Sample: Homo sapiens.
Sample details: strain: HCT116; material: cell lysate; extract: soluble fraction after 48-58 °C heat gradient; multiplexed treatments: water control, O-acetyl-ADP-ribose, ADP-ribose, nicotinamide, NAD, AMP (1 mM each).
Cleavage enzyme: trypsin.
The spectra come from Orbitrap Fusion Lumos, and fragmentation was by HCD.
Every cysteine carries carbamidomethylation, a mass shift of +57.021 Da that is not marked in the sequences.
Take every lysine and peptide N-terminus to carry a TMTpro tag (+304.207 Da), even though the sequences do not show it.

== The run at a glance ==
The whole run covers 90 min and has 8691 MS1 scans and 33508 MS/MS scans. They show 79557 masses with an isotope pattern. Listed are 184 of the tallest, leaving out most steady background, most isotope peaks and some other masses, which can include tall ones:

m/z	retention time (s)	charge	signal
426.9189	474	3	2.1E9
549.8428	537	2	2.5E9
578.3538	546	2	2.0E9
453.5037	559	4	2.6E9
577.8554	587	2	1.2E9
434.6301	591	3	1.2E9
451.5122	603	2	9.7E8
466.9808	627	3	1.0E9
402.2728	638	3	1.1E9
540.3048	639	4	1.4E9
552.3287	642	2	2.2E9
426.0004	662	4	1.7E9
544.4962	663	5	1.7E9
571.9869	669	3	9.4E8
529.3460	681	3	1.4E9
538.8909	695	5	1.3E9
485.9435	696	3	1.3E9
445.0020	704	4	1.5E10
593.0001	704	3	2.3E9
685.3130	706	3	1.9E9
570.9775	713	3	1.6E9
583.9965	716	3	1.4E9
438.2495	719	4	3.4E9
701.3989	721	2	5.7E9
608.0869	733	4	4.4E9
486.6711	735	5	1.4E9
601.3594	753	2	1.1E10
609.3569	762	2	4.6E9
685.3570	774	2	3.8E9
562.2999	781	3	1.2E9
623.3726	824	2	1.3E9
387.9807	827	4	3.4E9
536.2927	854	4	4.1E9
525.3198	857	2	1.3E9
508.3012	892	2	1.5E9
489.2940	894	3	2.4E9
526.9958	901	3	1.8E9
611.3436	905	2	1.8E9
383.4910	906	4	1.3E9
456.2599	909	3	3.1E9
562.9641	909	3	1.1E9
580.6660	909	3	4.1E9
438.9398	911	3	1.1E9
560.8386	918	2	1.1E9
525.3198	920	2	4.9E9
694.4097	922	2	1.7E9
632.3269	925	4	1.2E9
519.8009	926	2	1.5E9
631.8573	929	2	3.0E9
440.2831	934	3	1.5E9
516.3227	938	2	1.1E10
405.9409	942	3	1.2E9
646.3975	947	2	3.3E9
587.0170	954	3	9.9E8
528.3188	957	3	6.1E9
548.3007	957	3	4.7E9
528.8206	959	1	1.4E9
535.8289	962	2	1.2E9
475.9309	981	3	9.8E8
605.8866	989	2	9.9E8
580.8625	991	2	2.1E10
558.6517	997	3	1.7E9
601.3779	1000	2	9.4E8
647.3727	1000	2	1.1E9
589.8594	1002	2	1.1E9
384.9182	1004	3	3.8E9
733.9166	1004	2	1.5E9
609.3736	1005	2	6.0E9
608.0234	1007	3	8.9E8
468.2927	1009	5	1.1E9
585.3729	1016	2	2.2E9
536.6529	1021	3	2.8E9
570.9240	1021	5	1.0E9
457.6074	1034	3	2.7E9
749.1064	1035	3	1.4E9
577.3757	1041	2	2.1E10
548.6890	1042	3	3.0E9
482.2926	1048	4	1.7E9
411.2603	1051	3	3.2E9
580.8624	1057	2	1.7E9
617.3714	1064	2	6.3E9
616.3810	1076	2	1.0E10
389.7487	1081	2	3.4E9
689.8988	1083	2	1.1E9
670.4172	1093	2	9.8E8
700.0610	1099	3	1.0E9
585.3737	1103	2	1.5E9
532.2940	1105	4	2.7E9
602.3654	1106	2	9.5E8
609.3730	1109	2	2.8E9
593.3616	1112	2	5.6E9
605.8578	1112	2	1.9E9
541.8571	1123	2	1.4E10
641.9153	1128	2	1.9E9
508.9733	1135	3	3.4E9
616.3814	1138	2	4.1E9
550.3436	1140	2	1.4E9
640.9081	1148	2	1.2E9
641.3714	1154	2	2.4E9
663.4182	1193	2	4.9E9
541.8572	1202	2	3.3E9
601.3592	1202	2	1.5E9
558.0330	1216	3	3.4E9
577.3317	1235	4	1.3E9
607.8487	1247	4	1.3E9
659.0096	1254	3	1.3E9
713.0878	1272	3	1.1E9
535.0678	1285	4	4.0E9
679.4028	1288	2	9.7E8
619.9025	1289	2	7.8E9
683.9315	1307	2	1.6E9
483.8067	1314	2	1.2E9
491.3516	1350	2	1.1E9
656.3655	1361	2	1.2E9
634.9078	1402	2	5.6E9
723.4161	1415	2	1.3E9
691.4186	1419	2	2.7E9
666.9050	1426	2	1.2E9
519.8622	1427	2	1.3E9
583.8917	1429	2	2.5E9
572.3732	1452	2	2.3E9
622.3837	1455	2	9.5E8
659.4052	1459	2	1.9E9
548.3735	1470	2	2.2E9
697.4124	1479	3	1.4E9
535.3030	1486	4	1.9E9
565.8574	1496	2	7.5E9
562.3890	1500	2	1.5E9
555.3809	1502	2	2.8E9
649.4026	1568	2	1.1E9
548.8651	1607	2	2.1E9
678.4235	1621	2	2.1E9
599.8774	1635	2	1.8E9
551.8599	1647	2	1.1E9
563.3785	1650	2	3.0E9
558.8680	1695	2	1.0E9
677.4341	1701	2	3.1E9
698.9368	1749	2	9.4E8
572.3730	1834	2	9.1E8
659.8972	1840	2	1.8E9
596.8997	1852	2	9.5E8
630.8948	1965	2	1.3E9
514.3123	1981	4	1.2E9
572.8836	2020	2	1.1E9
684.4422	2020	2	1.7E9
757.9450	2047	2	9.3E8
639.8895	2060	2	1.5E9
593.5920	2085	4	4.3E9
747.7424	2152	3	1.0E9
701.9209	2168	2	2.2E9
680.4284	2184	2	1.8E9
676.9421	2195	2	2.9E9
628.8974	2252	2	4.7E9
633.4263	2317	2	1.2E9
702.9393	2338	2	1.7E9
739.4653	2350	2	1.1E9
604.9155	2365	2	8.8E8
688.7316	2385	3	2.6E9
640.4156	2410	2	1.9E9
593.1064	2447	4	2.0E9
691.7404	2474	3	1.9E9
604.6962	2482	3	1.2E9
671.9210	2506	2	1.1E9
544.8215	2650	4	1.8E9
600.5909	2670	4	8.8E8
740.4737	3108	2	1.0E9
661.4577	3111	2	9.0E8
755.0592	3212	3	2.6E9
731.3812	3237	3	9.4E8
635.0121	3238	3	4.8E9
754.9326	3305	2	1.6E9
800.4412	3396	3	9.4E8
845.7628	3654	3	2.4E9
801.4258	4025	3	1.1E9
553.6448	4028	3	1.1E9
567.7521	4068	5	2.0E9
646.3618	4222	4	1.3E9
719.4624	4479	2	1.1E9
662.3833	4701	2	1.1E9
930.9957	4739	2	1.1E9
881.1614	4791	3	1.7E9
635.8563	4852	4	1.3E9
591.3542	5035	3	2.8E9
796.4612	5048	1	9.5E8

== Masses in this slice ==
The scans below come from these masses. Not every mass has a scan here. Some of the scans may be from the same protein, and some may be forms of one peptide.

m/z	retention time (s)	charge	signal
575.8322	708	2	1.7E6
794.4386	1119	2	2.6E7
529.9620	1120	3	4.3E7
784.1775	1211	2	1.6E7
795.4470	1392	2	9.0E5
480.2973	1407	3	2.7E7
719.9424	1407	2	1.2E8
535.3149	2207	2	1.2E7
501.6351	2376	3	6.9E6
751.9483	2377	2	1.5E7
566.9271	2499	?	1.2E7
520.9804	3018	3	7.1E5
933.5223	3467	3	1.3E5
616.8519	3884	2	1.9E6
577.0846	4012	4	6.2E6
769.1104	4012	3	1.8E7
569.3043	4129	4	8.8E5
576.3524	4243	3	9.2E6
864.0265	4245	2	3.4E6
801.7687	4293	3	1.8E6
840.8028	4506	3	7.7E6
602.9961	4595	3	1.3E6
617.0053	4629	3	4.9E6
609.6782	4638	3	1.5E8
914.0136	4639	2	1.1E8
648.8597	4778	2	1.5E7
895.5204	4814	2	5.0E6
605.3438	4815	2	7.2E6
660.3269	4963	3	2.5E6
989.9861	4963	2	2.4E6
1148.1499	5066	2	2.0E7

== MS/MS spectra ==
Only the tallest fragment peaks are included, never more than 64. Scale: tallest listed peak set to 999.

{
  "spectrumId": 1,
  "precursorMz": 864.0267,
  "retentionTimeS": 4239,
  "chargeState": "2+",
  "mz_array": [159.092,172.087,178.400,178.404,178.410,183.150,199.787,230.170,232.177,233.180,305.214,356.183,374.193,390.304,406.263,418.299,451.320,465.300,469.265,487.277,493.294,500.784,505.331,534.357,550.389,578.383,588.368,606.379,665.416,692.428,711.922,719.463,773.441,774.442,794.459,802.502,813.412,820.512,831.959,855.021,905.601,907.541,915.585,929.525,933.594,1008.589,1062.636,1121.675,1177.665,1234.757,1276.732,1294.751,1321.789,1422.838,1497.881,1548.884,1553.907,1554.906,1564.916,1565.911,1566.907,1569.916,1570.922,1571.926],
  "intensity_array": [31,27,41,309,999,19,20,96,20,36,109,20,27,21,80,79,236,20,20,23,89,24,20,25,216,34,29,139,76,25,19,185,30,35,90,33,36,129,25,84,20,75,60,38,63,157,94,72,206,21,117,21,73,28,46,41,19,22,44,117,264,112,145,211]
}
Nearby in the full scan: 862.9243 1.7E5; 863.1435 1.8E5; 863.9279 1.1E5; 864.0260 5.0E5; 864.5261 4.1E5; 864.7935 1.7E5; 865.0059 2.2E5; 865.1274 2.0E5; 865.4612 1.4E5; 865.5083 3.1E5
Suggested sequence: TSLLTLEDVK
Chance of being right: 99%
Source protein: ATP-dependent RNA helicase DHX29 (DHX29, Q7Z478)
Peak annotations:
cleaved tag: 305.214
b1+: 406.263
y1+: 451.320
a2+: 465.300
b2+: 493.294
y2+: 550.389
a3+: 578.383
b3-H2O+: 588.368
b3+: 606.379
y3+: 665.416
b4+: 719.463
y4+: 794.459
b5-H2O+: 802.502
b5+: 820.512
precursor-H2O++: 855.021
a6+: 905.601
y5+: 907.541
b6-H2O+: 915.585
b6+: 933.594
y6+: 1008.589
b7+: 1062.636
y7+: 1121.675
b8+: 1177.665
y8+: 1234.757
b9+: 1276.732
y9+: 1321.789

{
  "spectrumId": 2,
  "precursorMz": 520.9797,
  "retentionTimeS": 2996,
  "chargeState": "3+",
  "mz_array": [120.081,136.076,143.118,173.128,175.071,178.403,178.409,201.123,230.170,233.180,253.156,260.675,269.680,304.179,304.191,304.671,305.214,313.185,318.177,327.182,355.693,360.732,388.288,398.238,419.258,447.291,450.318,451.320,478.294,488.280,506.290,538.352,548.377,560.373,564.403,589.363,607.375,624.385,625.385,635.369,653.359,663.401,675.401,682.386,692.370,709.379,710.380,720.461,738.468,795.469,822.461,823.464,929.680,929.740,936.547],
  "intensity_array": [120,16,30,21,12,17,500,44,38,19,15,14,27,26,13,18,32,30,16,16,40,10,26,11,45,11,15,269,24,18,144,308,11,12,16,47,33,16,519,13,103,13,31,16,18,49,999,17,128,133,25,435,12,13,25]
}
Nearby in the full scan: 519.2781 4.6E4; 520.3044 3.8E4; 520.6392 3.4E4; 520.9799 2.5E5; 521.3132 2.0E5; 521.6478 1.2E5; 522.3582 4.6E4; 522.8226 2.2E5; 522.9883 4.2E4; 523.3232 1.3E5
Suggested sequence: NSFGILSSK
Chance of being right: 99%
Source protein: Transcription factor Sp2 (SP2, Q02086)
Peak annotations:
imm. F: 120.081
int. LS-CO: 173.128
int. SS: 175.071
int. LS: 201.123
y2-H2O++: 260.675
y2++: 269.680
y3-H2O++: 304.191
cleaved tag: 305.214
y4-H2O++: 360.732
b1+: 419.258
y1+: 451.320
a2+: 478.294
b2-H2O+: 488.280
b2+: 506.290
y2+: 538.352
y3-H2O+: 607.375
y3+: 625.385
b3+: 653.359
a4+: 682.386
b4-H2O+: 692.370
b4+: 710.380
y4-H2O+: 720.461
y4+: 738.468
a5+: 795.469
b5+: 823.464
b6+: 936.547

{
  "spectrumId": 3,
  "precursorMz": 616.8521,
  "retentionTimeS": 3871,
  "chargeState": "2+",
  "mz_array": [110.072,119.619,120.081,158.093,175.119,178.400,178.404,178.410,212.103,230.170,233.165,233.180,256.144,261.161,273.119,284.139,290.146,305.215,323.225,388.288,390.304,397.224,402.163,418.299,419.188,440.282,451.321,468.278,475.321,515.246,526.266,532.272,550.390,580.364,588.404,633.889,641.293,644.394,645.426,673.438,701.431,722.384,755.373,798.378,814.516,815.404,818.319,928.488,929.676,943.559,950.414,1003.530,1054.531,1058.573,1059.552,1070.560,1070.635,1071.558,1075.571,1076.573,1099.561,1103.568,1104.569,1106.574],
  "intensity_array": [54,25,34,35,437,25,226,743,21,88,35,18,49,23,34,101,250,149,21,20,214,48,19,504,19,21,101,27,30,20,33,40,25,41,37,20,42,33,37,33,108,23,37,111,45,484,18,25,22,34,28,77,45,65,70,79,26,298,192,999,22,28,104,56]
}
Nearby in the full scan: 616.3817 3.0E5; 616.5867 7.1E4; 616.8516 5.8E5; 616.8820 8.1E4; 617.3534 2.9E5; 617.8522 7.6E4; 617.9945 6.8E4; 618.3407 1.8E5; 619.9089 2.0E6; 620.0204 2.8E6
Suggested sequence: IPWLEDR
Chance of being right: 98%
Source protein: Alpha-actinin-4 (ACTN4, O43707)
Peak annotations:
y1-NH3+: 158.093
y1+: 175.119
y2-NH3+: 273.119
y2+: 290.146
cleaved tag: 305.215
a1+: 390.304
int. PWL: 397.224
y3-NH3+: 402.163
b1+: 418.299
y3+: 419.188
y4-NH3+: 515.246
int. PWLE: 526.266
y4+: 532.272
int. PWLED: 641.293
a3+: 673.438
b3+: 701.431
y6-NH3+: 798.378
b4+: 814.516
y6+: 815.404
b5+: 943.559

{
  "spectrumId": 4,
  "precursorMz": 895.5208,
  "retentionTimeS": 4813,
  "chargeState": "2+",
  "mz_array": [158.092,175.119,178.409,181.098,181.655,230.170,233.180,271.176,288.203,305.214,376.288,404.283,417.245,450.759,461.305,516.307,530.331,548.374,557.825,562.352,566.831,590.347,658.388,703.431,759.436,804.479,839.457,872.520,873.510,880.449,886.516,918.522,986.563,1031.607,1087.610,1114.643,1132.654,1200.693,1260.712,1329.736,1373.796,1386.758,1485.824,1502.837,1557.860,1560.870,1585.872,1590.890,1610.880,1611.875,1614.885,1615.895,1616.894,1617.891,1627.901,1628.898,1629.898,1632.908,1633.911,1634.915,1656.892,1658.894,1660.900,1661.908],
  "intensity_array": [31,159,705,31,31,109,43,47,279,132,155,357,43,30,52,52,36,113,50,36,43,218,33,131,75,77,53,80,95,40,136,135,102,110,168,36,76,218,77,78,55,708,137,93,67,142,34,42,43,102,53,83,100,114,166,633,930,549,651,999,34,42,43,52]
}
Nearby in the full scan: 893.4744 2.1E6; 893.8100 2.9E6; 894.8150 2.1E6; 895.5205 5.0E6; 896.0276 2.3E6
Suggested sequence: VGELTNLTQIELR
Chance of being right: 99%
Source protein: Volume-regulated anion channel subunit LRRC8A (LRRC8A, Q8IWT6)
Peak annotations:
y1-NH3+: 158.092
y1+: 175.119
y2-NH3+: 271.176
y2+: 288.203
cleaved tag: 305.214
a1+: 376.288
b1+: 404.283
y3+: 417.245
b2+: 461.305
y4+: 530.331
a3+: 562.352
b3+: 590.347
y5+: 658.388
b4+: 703.431
y6+: 759.436
b5+: 804.479
y7+: 872.520
precursor-H2O++: 886.516
b6+: 918.522
y8+: 986.563
b7+: 1031.607
y9+: 1087.610
b8-H2O+: 1114.643
b8+: 1132.654
y10+: 1200.693
b9+: 1260.712
y11+: 1329.736
b10+: 1373.796
y12+: 1386.758
b11-NH3+: 1485.824
b11+: 1502.837

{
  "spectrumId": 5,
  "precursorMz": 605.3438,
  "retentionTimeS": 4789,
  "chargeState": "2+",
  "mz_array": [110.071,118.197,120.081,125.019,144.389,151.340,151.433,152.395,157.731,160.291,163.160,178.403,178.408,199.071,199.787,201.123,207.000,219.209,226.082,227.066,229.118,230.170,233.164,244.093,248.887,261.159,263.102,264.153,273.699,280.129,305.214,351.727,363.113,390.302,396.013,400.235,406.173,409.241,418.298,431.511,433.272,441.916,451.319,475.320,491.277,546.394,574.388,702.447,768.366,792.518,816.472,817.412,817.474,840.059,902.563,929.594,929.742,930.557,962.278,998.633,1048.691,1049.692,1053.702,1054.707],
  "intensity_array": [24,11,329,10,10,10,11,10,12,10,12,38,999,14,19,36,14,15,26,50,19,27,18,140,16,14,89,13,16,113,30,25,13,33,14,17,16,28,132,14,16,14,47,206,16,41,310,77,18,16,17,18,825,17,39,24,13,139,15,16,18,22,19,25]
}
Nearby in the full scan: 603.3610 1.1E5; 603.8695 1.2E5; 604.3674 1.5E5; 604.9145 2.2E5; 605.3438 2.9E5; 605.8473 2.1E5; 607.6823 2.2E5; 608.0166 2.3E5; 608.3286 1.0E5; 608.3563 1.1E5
Suggested sequence: LGVQDLFN
Chance of being right: 98%
Source protein: Leukocyte elastase inhibitor (SERPINB1, P30740)
Peak annotations:
imm. F: 120.081
int. DL-CO: 201.123
int. DL: 229.118
int. LF-CO: 233.164
int. QD: 244.093
int. LF: 261.159
y2-NH3+: 263.102
y2+: 280.129
cleaved tag: 305.214
a1+: 390.302
b1+: 418.298
b2+: 475.320
a3+: 546.394
b3+: 574.388
b4+: 702.447
b5+: 817.474
a6+: 902.563
b6+: 930.557

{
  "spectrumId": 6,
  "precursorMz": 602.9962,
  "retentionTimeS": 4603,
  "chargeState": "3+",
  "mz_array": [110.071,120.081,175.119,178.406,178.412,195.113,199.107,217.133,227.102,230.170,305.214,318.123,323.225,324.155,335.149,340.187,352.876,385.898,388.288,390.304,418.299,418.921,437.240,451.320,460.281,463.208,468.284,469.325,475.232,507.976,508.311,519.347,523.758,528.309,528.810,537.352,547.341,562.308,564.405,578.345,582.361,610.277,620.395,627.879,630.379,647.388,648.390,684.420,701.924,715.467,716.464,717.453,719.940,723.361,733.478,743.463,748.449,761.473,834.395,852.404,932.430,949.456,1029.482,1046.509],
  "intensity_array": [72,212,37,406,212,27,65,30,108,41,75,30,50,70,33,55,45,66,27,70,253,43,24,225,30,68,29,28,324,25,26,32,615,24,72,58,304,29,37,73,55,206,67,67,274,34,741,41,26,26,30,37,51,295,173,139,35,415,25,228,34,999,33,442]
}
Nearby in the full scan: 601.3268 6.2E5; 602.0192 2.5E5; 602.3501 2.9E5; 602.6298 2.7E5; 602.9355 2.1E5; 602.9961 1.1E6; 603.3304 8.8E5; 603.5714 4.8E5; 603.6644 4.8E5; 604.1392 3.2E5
Suggested sequence: IETLPPELFQCR
Chance of being right: 99%
Source protein: Volume-regulated anion channel subunit LRRC8A (LRRC8A, Q8IWT6)
Peak annotations:
imm. F: 120.081
y1+: 175.119
int. PP: 195.113
int. PE-CO: 199.107
int. PE: 227.102
cleaved tag: 305.214
y2-NH3+: 318.123
int. PPE: 324.155
y2+: 335.149
int. PEL: 340.187
a1+: 390.304
b1+: 418.299
int. LPPE: 437.240
y3+: 463.208
y7++: 475.232
a2+: 519.347
y8++: 523.758
b2+: 547.341
y4+: 610.277
a3+: 620.395
b3-H2O+: 630.379
b3+: 648.390
y5+: 723.361
a4+: 733.478
b4-H2O+: 743.463
b4+: 761.473
y6-H2O+: 834.395
y6+: 852.404
y7-NH3+: 932.430
y7+: 949.456
y8-NH3+: 1029.482
y8+: 1046.509

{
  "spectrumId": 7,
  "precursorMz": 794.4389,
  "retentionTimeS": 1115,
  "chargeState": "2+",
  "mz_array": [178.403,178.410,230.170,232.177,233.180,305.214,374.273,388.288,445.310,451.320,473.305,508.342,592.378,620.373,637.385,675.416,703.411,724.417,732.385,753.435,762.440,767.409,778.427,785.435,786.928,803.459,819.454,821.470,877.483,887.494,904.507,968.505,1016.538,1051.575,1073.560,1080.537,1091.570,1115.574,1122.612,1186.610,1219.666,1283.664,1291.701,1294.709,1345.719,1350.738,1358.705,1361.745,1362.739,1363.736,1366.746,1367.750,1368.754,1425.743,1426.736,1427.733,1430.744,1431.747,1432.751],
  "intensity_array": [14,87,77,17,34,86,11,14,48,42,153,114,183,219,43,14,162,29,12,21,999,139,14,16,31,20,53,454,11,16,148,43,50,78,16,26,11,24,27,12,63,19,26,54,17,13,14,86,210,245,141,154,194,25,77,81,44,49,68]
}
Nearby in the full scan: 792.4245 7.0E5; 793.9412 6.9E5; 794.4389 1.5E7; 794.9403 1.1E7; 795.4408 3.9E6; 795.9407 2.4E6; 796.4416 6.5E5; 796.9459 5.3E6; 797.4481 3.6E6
Suggested sequence: PAFM[Oxidation]PSEGK
Chance of being right: 99%
Source protein: Alpha-actinin-4 (ACTN4, O43707) (or a close relative)
Peak annotations:
cleaved tag: 305.214
a1+: 374.273
a2+: 445.310
y1+: 451.320
b2+: 473.305
y2+: 508.342
a3+: 592.378
b3+: 620.373
y3+: 637.385
b4-CH4SO+: 703.411
y4+: 724.417
precursor-CH4SO++: 762.440
b4+: 767.409
precursor-H2O++: 785.435
y5-H2O+: 803.459
y5+: 821.470
b6-CH4SO+: 887.494
y6-CH4SO+: 904.507
y6+: 968.505
b7-CH4SO+: 1016.538
y7-CH4SO+: 1051.575
b8-CH4SO+: 1073.560
b7+: 1080.537
y7+: 1115.574
y8-CH4SO+: 1122.612
y8+: 1186.610

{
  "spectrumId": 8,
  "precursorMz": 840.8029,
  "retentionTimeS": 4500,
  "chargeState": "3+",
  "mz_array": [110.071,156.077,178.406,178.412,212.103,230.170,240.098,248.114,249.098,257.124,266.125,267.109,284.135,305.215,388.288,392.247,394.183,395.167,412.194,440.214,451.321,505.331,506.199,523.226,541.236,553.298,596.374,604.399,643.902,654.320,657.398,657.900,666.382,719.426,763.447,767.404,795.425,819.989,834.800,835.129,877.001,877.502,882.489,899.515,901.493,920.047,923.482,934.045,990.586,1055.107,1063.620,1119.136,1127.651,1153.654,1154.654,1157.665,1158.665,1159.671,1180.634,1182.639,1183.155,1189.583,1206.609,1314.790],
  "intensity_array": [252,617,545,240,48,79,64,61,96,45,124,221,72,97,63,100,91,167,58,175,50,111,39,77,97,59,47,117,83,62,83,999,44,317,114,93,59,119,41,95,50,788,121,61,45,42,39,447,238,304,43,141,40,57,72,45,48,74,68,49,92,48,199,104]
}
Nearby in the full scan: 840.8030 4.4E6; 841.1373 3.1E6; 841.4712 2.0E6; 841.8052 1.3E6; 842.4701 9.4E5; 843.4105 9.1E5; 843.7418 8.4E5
Suggested sequence: SIVDYKPNLDLLEQQH
Chance of being right: 99%
Source protein: Alpha-actinin-4 (ACTN4, O43707)
Peak annotations:
imm. H: 110.071
y1+: 156.077
int. PN: 212.103
int. QQ: 257.124
y2-H2O+: 266.125
y2-NH3+: 267.109
y2+: 284.135
cleaved tag: 305.215
b1+: 392.247
y3-H2O+: 394.183
y3-NH3+: 395.167
y3+: 412.194
int. PNLD: 440.214
b2+: 505.331
y4-H2O+: 523.226
y4+: 541.236
int. PNLDL: 553.298
int. YK: 596.374
b3+: 604.399
y5+: 654.320
b6++: 657.900
int. PNLDLL: 666.382
b4+: 719.426
b8++: 763.447
y6+: 767.404
b9++: 819.989
precursor-H2O+++: 834.800
precursor-NH3+++: 835.129
b10++: 877.502
b5+: 882.489
y12++: 901.493
b11++: 934.045
b12++: 990.586
b13++: 1055.107
b14++: 1119.136
y10-NH3+: 1189.583
y10+: 1206.609
b6+: 1314.790

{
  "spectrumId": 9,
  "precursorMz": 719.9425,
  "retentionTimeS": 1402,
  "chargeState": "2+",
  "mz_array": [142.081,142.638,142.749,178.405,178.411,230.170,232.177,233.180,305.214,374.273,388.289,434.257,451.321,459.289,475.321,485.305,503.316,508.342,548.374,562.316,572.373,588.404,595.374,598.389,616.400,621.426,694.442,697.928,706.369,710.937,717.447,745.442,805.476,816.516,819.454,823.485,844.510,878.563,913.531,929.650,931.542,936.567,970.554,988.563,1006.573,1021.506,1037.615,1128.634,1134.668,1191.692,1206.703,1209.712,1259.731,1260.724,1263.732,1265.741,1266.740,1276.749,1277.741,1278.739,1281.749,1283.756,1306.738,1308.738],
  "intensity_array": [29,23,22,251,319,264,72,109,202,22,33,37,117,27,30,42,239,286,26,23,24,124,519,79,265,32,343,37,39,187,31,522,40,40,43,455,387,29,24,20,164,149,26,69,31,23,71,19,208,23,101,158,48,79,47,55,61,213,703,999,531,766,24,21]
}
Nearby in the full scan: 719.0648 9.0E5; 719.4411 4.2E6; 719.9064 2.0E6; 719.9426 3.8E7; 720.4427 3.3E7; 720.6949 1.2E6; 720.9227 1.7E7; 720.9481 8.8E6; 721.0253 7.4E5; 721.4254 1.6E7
Suggested sequence: PTIEVSGK
Chance of being right: 99%
Source protein: Glutathione reductase, mitochondrial (GSR, P00390)
Peak annotations:
cleaved tag: 305.214
a1+: 374.273
y1+: 451.321
a2+: 475.321
b2-H2O+: 485.305
b2+: 503.316
y2+: 508.342
a3+: 588.404
y3+: 595.374
b3-H2O+: 598.389
b3+: 616.400
y4+: 694.442
precursor-H2O++: 710.937
a4+: 717.447
b4+: 745.442
y5-H2O+: 805.476
a5+: 816.516
y5+: 823.485
b5+: 844.510
b6-H2O+: 913.531
b6+: 931.542
y6+: 936.567
b7-H2O+: 970.554
b7+: 988.563
y7+: 1037.615

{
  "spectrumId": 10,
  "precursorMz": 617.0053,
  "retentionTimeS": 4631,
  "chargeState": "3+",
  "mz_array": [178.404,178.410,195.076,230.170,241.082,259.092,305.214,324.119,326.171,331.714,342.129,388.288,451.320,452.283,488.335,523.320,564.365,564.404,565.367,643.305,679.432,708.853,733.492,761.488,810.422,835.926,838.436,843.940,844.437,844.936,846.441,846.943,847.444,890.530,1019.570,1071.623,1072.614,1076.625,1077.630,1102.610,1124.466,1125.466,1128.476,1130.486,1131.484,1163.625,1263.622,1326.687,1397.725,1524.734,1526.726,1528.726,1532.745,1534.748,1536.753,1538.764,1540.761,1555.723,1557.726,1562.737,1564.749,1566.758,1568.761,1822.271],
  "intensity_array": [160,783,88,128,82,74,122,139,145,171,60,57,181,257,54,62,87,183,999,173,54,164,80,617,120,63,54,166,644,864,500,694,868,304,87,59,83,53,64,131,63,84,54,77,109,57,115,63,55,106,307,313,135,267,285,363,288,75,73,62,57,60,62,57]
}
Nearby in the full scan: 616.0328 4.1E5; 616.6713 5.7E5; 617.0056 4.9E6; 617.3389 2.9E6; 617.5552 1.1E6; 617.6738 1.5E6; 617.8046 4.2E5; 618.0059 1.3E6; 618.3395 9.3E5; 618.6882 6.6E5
Suggested sequence: FAYGYIEDLK with a sodium ion in place of a proton (+21.982 Da) (unlocalised)
Chance of being right: 40%
Source protein: Leukocyte elastase inhibitor (SERPINB1, P30740), if the peptide is right
Peak annotations:
cleaved tag: 305.214
y1+: 451.320
b1+: 452.283
b2+: 523.320
y2+: 564.404
y3+: 679.432
y7+: 1163.625
y8+: 1326.687
y9+: 1397.725

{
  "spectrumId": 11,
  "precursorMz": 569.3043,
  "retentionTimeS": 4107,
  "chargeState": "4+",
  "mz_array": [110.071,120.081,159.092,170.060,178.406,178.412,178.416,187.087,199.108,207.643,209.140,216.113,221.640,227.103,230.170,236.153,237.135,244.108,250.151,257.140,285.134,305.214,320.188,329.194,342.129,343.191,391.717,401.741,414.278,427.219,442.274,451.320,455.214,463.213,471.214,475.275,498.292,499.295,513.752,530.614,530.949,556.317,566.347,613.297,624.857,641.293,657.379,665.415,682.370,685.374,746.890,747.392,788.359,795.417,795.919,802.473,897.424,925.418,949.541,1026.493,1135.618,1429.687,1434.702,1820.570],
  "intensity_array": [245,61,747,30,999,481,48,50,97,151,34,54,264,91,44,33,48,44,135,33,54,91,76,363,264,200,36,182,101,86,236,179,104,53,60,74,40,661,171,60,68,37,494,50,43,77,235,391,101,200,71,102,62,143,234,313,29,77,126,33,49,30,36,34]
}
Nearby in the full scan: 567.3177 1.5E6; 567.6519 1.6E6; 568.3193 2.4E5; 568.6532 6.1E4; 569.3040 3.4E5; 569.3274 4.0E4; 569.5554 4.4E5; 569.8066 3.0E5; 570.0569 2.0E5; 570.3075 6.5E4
Suggested sequence: HGWPEDIWFHVDK
Chance of being right: 99%
Source protein: Coiled-coil domain-containing protein 25 (CCDC25, Q86WR0)
Peak annotations:
imm. H: 110.071
imm. F: 120.081
imm. W: 159.092
int. PE-CO: 199.108
int. HV-CO: 209.140
int. GW-CO: 216.113
b1++: 221.640
int. PE: 227.103
int. HV: 237.135
int. GW: 244.108
b2++: 250.151
int. FH-CO: 257.140
int. FH: 285.134
cleaved tag: 305.214
int. PED: 342.129
b3++: 343.191
b4++: 391.717
y4++: 401.741
a1+: 414.278
b1+: 442.274
y1+: 451.320
int. PEDI: 455.214
int. WFH: 471.214
y5++: 475.275
b2+: 499.295
b6++: 513.752
y10+++: 530.614
y10+++ isotope: 530.949
y2+: 566.347
y7++: 624.857
int. PEDIW: 641.293
a3+: 657.379
y3+: 665.415
y8++: 682.370
b3+: 685.374
y9++: 746.890
y9++ isotope: 747.392
int. PEDIWF: 788.359
y10++: 795.417
y10++ isotope: 795.919
y4+: 802.473
y5+: 949.541
b6+: 1026.493
y6+: 1135.618

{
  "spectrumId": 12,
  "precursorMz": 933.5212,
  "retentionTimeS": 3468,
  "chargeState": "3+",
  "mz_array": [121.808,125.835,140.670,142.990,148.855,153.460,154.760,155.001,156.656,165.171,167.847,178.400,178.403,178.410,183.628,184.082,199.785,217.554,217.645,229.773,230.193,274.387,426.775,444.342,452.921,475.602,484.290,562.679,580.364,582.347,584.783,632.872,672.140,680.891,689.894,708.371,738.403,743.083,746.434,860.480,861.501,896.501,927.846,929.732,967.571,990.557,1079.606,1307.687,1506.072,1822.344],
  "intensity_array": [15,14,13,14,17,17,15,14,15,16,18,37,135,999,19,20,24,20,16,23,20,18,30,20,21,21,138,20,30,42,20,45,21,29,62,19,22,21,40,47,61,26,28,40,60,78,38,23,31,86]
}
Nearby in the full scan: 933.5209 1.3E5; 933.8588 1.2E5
Suggested sequence: KDDPVTNLNNAFE[Dehydrated]VAEK
Chance of being right: 85%
Source protein: Alpha-actinin-4 (ACTN4, O43707)
Peak annotations:
b2++: 426.775
b3++: 484.290
y2+: 580.364
b5++: 582.347
b6++: 632.872
b7-H2O++: 680.891
b7++: 689.894
b8++: 746.434
b10++: 860.480
y5+: 861.501
precursor-NH3+++: 927.846
b3+: 967.571
y6-H2O+: 990.557
y7+: 1079.606
y9+: 1307.687

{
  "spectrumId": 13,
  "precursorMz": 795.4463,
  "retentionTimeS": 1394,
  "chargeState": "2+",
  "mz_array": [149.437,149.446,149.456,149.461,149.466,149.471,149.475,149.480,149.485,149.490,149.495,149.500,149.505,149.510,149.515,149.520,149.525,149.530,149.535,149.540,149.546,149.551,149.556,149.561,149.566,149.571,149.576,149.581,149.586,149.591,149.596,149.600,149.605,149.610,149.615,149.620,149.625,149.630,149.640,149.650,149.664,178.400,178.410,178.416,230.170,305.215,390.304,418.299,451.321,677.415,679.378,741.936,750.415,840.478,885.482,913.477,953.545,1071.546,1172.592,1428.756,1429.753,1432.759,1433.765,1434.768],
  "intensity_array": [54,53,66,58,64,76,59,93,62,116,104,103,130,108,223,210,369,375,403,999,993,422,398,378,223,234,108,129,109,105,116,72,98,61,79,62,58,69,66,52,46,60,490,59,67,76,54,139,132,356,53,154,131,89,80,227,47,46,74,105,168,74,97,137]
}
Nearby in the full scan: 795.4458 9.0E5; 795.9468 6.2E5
Suggested sequence: LTCAYPEK
Chance of being right: 90%
Source protein: Trophoblast glycoprotein (TPBG, Q13641)
Peak annotations:
cleaved tag: 305.215
a1+: 390.304
b1+: 418.299
y1+: 451.321
y3+: 677.415
b3+: 679.378
b4+: 750.415
y4+: 840.478
a5+: 885.482
b5+: 913.477
y6+: 1071.546
y7+: 1172.592

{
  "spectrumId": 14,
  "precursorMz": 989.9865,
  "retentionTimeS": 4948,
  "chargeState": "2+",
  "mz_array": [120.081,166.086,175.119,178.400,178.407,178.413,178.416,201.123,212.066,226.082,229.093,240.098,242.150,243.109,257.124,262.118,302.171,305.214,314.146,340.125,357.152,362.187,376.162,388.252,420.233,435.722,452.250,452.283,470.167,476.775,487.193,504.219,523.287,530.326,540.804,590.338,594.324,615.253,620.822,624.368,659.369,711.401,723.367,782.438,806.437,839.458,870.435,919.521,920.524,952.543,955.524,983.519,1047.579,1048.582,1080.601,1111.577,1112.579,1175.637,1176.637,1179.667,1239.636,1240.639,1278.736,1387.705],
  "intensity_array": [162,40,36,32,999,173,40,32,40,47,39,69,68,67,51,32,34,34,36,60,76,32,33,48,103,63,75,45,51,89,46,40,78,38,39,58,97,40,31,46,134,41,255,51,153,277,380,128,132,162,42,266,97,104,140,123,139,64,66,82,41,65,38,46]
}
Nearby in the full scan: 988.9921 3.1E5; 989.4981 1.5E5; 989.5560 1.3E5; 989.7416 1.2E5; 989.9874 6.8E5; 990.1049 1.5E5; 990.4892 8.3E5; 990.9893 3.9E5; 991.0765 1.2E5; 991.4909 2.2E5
Suggested sequence: M[Oxidation]AAEFIQQFNNQAF
Chance of being right: 99%
Source protein: Vesicle-fusing ATPase (NSF, P46459)
Peak annotations:
imm. F: 120.081
y1+: 166.086
cleaved tag: 305.214
int. NQA: 314.146
int. NNQ: 357.152
int. FNN: 376.162
b1+: 452.250
int. QFNN: 504.219
b2+: 523.287
b3-CH4SO+: 530.326
b3+: 594.324
b4-CH4SO+: 659.369
b4+: 723.367
b5-CH4SO+: 806.437
b5+: 870.435
b6-CH4SO+: 919.521
b6-CH4SO+ isotope: 920.524
a6+: 955.524
b6+: 983.519
b7-CH4SO+: 1047.579
b7-CH4SO+ isotope: 1048.582
b7+: 1111.577
b7+ isotope: 1112.579
b8-CH4SO+: 1175.637
b8-CH4SO+ isotope: 1176.637
b8+: 1239.636

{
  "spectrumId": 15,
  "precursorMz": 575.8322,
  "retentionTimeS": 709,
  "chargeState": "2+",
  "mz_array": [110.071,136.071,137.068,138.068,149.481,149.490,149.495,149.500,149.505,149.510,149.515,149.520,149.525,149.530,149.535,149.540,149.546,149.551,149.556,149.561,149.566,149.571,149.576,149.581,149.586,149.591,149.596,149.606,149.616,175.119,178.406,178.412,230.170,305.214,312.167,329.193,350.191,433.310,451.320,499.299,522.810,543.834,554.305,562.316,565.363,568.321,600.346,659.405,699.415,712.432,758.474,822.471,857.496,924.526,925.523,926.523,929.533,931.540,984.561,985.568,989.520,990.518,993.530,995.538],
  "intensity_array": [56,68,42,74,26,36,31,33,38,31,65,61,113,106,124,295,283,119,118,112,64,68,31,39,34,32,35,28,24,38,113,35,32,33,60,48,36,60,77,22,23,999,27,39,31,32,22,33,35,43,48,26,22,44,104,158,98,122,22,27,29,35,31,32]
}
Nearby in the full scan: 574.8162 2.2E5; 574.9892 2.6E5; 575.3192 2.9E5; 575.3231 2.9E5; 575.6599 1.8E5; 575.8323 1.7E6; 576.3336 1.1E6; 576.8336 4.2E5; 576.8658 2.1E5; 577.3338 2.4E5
Suggested sequence: M[Oxidation]VTAVPGR
Chance of being right: 85%
Source protein: Glutathione reductase, mitochondrial (GSR, P00390)
Peak annotations:
y1+: 175.119
cleaved tag: 305.214
y3-NH3+: 312.167
y3+: 329.193
y5+: 499.299
precursor-CH4SO++: 543.834
y6+: 600.346
b4-CH4SO+: 659.405
y7+: 699.415
b5-CH4SO+: 758.474
b5+: 822.471

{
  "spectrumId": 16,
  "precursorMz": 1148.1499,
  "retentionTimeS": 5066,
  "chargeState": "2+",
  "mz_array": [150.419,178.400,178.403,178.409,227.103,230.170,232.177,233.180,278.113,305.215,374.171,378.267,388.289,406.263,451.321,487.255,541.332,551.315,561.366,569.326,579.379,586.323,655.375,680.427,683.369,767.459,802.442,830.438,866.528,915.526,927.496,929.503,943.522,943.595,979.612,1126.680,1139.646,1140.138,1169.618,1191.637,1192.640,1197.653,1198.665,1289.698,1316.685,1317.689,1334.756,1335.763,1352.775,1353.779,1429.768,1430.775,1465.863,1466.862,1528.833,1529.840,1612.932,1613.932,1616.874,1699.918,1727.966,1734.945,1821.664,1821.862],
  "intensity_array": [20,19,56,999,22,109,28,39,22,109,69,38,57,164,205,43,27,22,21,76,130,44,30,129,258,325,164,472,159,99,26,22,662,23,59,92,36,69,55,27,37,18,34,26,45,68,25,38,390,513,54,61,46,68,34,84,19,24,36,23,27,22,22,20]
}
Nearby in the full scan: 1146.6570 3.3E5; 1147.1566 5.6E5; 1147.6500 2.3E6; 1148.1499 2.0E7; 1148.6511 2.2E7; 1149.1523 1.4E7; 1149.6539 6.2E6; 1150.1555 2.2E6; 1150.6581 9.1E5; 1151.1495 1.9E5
Suggested sequence: TYNFLPEFLVSTQK
Chance of being right: 99%
Source protein: Leukocyte elastase inhibitor (SERPINB1, P30740)
Peak annotations:
int. PE: 227.103
int. YN: 278.113
cleaved tag: 305.215
int. PEF: 374.171
a1+: 378.267
b1+: 406.263
y1+: 451.321
int. FLPE: 487.255
a2+: 541.332
b2-H2O+: 551.315
y2-H2O+: 561.366
b2+: 569.326
y2+: 579.379
int. PEFLV: 586.323
a3+: 655.375
y3+: 680.427
b3+: 683.369
y4+: 767.459
a4+: 802.442
b4+: 830.438
y5+: 866.528
a5+: 915.526
b5+: 943.522
y6+: 979.612
y7+: 1126.680
precursor-NH3++: 1139.646
precursor-NH3++ isotope: 1140.138
b7+: 1169.618
b8+: 1316.685
b8+ isotope: 1317.689
y9-H2O+: 1334.756
y9-H2O+ isotope: 1335.763
y9+: 1352.775
y9+ isotope: 1353.779
b9+: 1429.768
b9+ isotope: 1430.775
y10+: 1465.863
y10+ isotope: 1466.862
b10+: 1528.833
y11+: 1612.932
y11+ isotope: 1613.932

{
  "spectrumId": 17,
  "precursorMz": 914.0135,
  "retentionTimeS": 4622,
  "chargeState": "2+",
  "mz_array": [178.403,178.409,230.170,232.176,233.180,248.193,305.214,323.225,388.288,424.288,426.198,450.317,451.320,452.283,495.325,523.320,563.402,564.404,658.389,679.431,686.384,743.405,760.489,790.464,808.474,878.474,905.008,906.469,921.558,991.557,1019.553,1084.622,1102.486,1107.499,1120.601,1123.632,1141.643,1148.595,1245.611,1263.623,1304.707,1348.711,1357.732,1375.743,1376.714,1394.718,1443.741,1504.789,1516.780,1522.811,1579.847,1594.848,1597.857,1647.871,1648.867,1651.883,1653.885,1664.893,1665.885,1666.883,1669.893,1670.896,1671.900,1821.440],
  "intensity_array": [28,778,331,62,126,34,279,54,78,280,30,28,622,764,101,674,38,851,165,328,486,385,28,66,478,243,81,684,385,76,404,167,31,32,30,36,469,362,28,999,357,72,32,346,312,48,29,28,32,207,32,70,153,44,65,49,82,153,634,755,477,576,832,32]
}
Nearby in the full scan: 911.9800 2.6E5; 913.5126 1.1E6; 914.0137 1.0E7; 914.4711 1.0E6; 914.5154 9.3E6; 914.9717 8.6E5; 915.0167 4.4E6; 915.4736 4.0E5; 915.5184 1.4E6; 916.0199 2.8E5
Suggested sequence: FAYGYIEDLK
Chance of being right: 99%
Source protein: Leukocyte elastase inhibitor (SERPINB1, P30740)
Peak annotations:
cleaved tag: 305.214
a1+: 424.288
y1+: 451.320
b1+: 452.283
a2+: 495.325
b2+: 523.320
y2+: 564.404
a3+: 658.389
y3+: 679.431
b3+: 686.384
b4+: 743.405
y4-H2O+: 790.464
y4+: 808.474
a5+: 878.474
precursor-H2O++: 905.008
b5+: 906.469
y5+: 921.558
a6+: 991.557
b6+: 1019.553
y6+: 1084.622
a7+: 1120.601
y7-H2O+: 1123.632
y7+: 1141.643
b7+: 1148.595
b8-H2O+: 1245.611
b8+: 1263.623
y8+: 1304.707
a9+: 1348.711
y9-H2O+: 1357.732
y9+: 1375.743
b9+: 1376.714

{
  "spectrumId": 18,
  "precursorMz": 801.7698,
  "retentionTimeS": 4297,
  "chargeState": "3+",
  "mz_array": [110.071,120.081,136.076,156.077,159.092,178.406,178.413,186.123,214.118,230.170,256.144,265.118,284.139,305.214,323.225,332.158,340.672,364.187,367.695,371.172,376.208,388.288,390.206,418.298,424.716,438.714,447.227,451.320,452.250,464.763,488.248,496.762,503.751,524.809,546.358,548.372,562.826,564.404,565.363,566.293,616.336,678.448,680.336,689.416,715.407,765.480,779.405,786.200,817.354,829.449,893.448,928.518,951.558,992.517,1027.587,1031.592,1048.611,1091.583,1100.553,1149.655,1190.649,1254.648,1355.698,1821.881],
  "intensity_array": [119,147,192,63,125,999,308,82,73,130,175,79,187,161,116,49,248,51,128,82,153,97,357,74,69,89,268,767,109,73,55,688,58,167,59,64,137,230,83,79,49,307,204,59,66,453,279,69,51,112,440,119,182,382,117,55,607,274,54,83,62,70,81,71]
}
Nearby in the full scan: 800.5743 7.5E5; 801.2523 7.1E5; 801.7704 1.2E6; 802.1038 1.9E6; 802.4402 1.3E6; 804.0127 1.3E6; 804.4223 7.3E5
Suggested sequence: M[Oxidation]NNVNVVYTPWSNLK
Chance of being right: 99%
Source protein: Coiled-coil domain-containing protein 25 (CCDC25, Q86WR0)
Peak annotations:
imm. Y: 136.076
imm. W: 159.092
int. NV-CO: 186.123
int. NV: 214.118
int. PW-CO: 256.144
int. YT: 265.118
int. PW: 284.139
cleaved tag: 305.214
int. VYT: 364.187
int. PWS: 371.172
y1+: 451.320
b1+: 452.250
y6++: 524.809
y2+: 564.404
b2+: 566.293
b3-CH4SO+: 616.336
y3+: 678.448
b3+: 680.336
b4-CH4SO+: 715.407
y4+: 765.480
b4+: 779.405
b5-CH4SO+: 829.449
b5+: 893.448
b6-CH4SO+: 928.518
y5+: 951.558
b6+: 992.517
b7-CH4SO+: 1027.587
y6-NH3+: 1031.592
y6+: 1048.611
b7+: 1091.583
y7+: 1149.655
b8-CH4SO+: 1190.649
b8+: 1254.648
b9+: 1355.698
b13-H2O+: 1821.881

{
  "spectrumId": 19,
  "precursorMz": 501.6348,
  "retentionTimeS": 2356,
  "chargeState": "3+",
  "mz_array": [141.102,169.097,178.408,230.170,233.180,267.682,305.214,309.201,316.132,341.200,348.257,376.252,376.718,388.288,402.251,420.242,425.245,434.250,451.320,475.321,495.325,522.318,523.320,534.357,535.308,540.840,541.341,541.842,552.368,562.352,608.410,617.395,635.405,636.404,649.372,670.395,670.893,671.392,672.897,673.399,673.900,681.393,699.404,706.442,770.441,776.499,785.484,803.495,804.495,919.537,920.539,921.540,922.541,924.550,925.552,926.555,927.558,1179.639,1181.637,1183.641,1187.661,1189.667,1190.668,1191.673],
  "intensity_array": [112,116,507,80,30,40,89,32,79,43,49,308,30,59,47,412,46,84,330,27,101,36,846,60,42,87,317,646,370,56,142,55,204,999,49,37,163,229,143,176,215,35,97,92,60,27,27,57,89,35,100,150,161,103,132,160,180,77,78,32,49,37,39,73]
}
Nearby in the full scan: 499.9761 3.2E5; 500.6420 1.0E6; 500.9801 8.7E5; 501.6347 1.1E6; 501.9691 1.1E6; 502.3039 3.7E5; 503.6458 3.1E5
Suggested sequence: AFLPAM[Oxidation]TK
Chance of being right: 99%
Source protein: Estradiol 17-beta-dehydrogenase 11 (HSD17B11, Q8NBQ5)
Peak annotations:
y2-H2O++: 267.682
cleaved tag: 305.214
int. PAM[Oxidation]: 316.132
y3-H2O++: 341.200
a1+: 348.257
b1+: 376.252
y4-H2O++: 376.718
y5-CH4SO++: 402.251
y5-H2O++: 425.245
y5++: 434.250
y1+: 451.320
a2+: 495.325
b2+: 523.320
y2-H2O+: 534.357
y2+: 552.368
a3+: 608.410
y3-CH4SO+: 635.405
b3+: 636.404
y3-H2O+: 681.393
y3+: 699.404
y4-CH4SO+: 706.442
y4+: 770.441
a5+: 776.499
y5-CH4SO+: 803.495
b5+: 804.495

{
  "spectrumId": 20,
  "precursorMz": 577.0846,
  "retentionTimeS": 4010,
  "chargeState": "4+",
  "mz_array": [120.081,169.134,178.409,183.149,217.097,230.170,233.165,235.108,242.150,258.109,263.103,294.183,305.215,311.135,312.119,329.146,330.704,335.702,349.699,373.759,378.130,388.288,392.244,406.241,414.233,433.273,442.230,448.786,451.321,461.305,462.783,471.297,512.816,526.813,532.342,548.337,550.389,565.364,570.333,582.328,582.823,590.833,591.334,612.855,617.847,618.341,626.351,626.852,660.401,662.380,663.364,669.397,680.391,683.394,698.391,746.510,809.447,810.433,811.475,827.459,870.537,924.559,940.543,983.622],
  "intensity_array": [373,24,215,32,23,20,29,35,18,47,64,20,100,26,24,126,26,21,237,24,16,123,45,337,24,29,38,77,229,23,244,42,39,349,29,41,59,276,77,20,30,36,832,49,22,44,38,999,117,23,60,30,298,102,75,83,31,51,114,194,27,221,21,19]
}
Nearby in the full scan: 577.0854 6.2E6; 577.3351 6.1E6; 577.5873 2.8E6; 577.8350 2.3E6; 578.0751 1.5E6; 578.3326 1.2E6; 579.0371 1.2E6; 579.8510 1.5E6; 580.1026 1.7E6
Suggested sequence: QHQLIQEALIFDNK
Chance of being right: 99%
Source protein: Alpha-actinin-4 (ACTN4, O43707)
Peak annotations:
imm. F: 120.081
int. FD-CO: 235.108
int. QL: 242.150
int. QE: 258.109
int. FD: 263.103
cleaved tag: 305.215
int. QEA-H2O: 311.135
int. QEA: 329.146
b3++: 349.699
b4++: 406.241
y4++: 414.233
b1+: 433.273
int. IQEA: 442.230
y1+: 451.321
b5++: 462.783
b6++: 526.813
y2-NH3+: 548.337
y2+: 565.364
b2+: 570.333
b7-H2O++: 582.328
b7-NH3++: 582.823
b7++: 591.334
b8-H2O++: 617.847
b8-NH3++: 618.341
b8++: 626.852
y3-H2O+: 662.380
y3-NH3+: 663.364
y3+: 680.391
b9++: 683.394
b3+: 698.391
y4-H2O+: 809.447
y4-NH3+: 810.433
b4+: 811.475
y4+: 827.459
b5+: 924.559
y5+: 940.543

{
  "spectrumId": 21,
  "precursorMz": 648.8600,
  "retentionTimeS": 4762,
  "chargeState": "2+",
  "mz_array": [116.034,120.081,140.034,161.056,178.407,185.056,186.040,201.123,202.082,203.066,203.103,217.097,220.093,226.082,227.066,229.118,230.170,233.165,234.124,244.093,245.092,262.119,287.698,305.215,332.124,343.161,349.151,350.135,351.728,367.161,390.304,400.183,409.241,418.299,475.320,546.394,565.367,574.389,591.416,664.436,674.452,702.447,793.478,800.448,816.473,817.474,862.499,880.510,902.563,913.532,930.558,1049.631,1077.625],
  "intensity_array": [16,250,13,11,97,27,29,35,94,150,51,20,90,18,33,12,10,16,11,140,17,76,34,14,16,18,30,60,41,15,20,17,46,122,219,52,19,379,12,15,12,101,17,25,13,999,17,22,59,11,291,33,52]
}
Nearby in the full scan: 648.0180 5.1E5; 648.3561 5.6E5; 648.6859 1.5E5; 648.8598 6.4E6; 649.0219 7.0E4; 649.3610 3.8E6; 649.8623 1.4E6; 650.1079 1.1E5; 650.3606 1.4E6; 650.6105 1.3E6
Compared with scan 5, the neutral mass is about 87.03 Da heavier. Shared peaks include that scan's b1+, b2+, b3+, b4+, b5+ and b6+. Shifted by that mass: that scan's y2+ to 367.161 (y3+ here).
Suggested sequence: LGVQDLFNS
Chance of being right: 99%
Source protein: Leukocyte elastase inhibitor (SERPINB1, P30740)
Peak annotations:
imm. F: 120.081
int. DL-CO: 201.123
y2-H2O+: 202.082
y2-NH3+: 203.066
y2+: 220.093
int. DL: 229.118
int. FN-CO: 234.124
int. QD: 244.093
int. FN: 262.119
cleaved tag: 305.215
int. VQD: 343.161
y3-H2O+: 349.151
y3-NH3+: 350.135
y3+: 367.161
a1+: 390.304
int. GVQD: 400.183
b1+: 418.299
b2+: 475.320
a3+: 546.394
b3+: 574.389
a4+: 674.452
b4+: 702.447
b5-NH3+: 800.448
b5+: 817.474
a6+: 902.563
b6-NH3+: 913.532
b6+: 930.558
a7+: 1049.631
b7+: 1077.625

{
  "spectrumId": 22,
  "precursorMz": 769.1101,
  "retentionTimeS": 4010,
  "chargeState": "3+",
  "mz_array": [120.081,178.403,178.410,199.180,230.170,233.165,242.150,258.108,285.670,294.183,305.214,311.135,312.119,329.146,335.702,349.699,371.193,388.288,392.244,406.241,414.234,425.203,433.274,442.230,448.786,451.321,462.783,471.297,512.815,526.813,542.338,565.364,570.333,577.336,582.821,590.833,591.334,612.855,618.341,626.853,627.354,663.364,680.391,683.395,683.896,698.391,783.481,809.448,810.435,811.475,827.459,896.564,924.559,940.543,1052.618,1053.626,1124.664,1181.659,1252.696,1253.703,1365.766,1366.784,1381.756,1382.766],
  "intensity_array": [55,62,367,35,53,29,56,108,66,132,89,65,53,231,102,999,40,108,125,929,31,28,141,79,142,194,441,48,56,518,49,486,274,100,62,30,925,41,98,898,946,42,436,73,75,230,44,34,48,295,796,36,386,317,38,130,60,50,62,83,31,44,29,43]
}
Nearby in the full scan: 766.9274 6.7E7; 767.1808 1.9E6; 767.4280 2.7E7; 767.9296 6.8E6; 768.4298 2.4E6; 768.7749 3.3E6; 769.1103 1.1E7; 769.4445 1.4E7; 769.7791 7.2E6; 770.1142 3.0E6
The same neutral mass as scan 20, in a different charge state and at about the same time. Shared peaks include that scan's b8++, b9++, y1+, y2+, y3+, y4+, y4++ and y5+.
Suggested sequence: QHQLIQEALIFDNK
Chance of being right: 99%
Source protein: Alpha-actinin-4 (ACTN4, O43707)
Peak annotations:
imm. F: 120.081
int. QL: 242.150
int. QE: 258.108
b2++: 285.670
cleaved tag: 305.214
int. QEA-H2O: 311.135
int. QEA: 329.146
b3++: 349.699
int. IQE: 371.193
b4++: 406.241
y4++: 414.234
b1+: 433.274
int. IQEA: 442.230
y1+: 451.321
b5++: 462.783
b6++: 526.813
a2+: 542.338
y2+: 565.364
b2+: 570.333
b7-NH3++: 582.821
b7++: 591.334
b8-NH3++: 618.341
b8++: 626.853
y8++: 627.354
y3-NH3+: 663.364
y3+: 680.391
b9++: 683.395
b9++ isotope: 683.896
b3+: 698.391
a4+: 783.481
y4-H2O+: 809.448
y4-NH3+: 810.435
b4+: 811.475
y4+: 827.459
a5+: 896.564
b5+: 924.559
y5+: 940.543
b6+: 1052.618
y6+: 1053.626
y7+: 1124.664
b7+: 1181.659
b8+: 1252.696
y8+: 1253.703
y9+: 1381.756
y9+ isotope: 1382.766

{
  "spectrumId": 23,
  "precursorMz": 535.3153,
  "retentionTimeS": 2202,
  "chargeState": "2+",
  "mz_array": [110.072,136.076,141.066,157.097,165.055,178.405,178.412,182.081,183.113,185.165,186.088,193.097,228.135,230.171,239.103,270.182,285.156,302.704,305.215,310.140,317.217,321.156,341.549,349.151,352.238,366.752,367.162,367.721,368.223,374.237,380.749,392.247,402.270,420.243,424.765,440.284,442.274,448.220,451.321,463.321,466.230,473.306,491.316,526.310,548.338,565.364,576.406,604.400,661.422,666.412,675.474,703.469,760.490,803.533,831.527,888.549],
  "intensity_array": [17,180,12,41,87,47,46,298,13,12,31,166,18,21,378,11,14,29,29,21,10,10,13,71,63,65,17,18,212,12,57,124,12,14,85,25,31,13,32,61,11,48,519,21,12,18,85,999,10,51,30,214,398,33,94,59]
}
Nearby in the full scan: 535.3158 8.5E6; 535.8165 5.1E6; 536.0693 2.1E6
Suggested sequence: SVIVGAGY
Chance of being right: 99%
Source protein: Glutathione reductase, mitochondrial (GSR, P00390)
Peak annotations:
imm. Y: 136.076
int. VG: 157.097
y1+: 182.081
int. GAG: 186.088
int. VGA: 228.135
y2+: 239.103
int. IVG: 270.182
int. VGAG: 285.156
cleaved tag: 305.215
y3+: 310.140
y4-H2O+: 349.151
y4+: 367.162
b1+: 392.247
a2+: 463.321
y5+: 466.230
b2-H2O+: 473.306
b2+: 491.316
precursor-H2O++: 526.310
a3+: 576.406
b3+: 604.400
a4+: 675.474
b4+: 703.469
b5+: 760.490
a6+: 803.533
b6+: 831.527
b7+: 888.549

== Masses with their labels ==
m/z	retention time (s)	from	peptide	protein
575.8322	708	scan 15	M[Oxidation]VTAVPGR	GSR
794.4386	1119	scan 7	PAFM[Oxidation]PSEGK	ACTN4 (or a close relative)
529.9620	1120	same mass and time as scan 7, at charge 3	PAFM[Oxidation]PSEGK	ACTN4 (or a close relative)
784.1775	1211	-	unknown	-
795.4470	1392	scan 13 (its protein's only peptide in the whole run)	LTCAYPEK	TPBG (rests on one peptide)
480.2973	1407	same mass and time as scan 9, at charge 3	PTIEVSGK	GSR
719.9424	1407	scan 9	PTIEVSGK	GSR
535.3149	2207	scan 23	SVIVGAGY	GSR
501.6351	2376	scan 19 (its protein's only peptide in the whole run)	AFLPAM[Oxidation]TK	HSD17B11 (rests on one peptide)
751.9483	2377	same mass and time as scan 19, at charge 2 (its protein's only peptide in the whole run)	AFLPAM[Oxidation]TK	HSD17B11 (rests on one peptide)
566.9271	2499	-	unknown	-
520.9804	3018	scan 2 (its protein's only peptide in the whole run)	NSFGILSSK	SP2 (rests on one peptide)
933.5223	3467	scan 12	KDDPVTNLNNAFE[Dehydrated]VAEK	ACTN4
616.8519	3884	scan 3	IPWLEDR	ACTN4
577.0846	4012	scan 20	QHQLIQEALIFDNK	ACTN4
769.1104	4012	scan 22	QHQLIQEALIFDNK	ACTN4
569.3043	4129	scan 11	HGWPEDIWFHVDK	CCDC25
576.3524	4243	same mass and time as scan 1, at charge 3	TSLLTLEDVK	DHX29
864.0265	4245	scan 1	TSLLTLEDVK	DHX29
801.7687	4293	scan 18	M[Oxidation]NNVNVVYTPWSNLK	CCDC25
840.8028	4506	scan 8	SIVDYKPNLDLLEQQH	ACTN4
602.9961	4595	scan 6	IETLPPELFQCR	LRRC8A
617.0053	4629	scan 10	FAYGYIEDLK plus a sodium ion in place of a proton (+21.982 Da), site not determined (only a guess)	SERPINB1, if the peptide is right
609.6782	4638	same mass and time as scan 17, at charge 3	FAYGYIEDLK	SERPINB1
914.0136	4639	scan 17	FAYGYIEDLK	SERPINB1
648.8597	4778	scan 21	LGVQDLFNS	SERPINB1
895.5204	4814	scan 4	VGELTNLTQIELR	LRRC8A
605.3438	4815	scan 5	LGVQDLFN	SERPINB1
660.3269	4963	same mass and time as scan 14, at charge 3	M[Oxidation]AAEFIQQFNNQAF	NSF
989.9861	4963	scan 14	M[Oxidation]AAEFIQQFNNQAF	NSF
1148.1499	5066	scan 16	TYNFLPEFLVSTQK	SERPINB1

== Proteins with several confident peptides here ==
- Scans 3, 7, 8, 12, 20 and 22: 5 peptides of Alpha-actinin-4 (ACTN4, O43707). These scans cover residues 217-233, 313-319, 370-378 and 696-723 of its 911 residues. 1 of the peptides could also come from a close relative.
- Scans 4 and 6: 2 peptides of Volume-regulated anion channel subunit LRRC8A (LRRC8A, Q8IWT6). These scans cover residues 720-731 and 750-762 of its 810 residues.
- Scans 5, 16, 17 and 21: 4 peptides of Leukocyte elastase inhibitor (SERPINB1, P30740). These scans cover residues 97-110, 204-213 and 291-299 of its 379 residues. Scan 10 may belong here too.
- Scans 9, 15 and 23: 3 peptides of Glutathione reductase, mitochondrial (GSR, P00390). These scans cover residues 182-189, 234-241 and 309-316 of its 522 residues.
- Scans 11 and 18: 2 peptides of Coiled-coil domain-containing protein 25 (CCDC25, Q86WR0). These scans cover residues 32-44 and 85-99 of its 208 residues.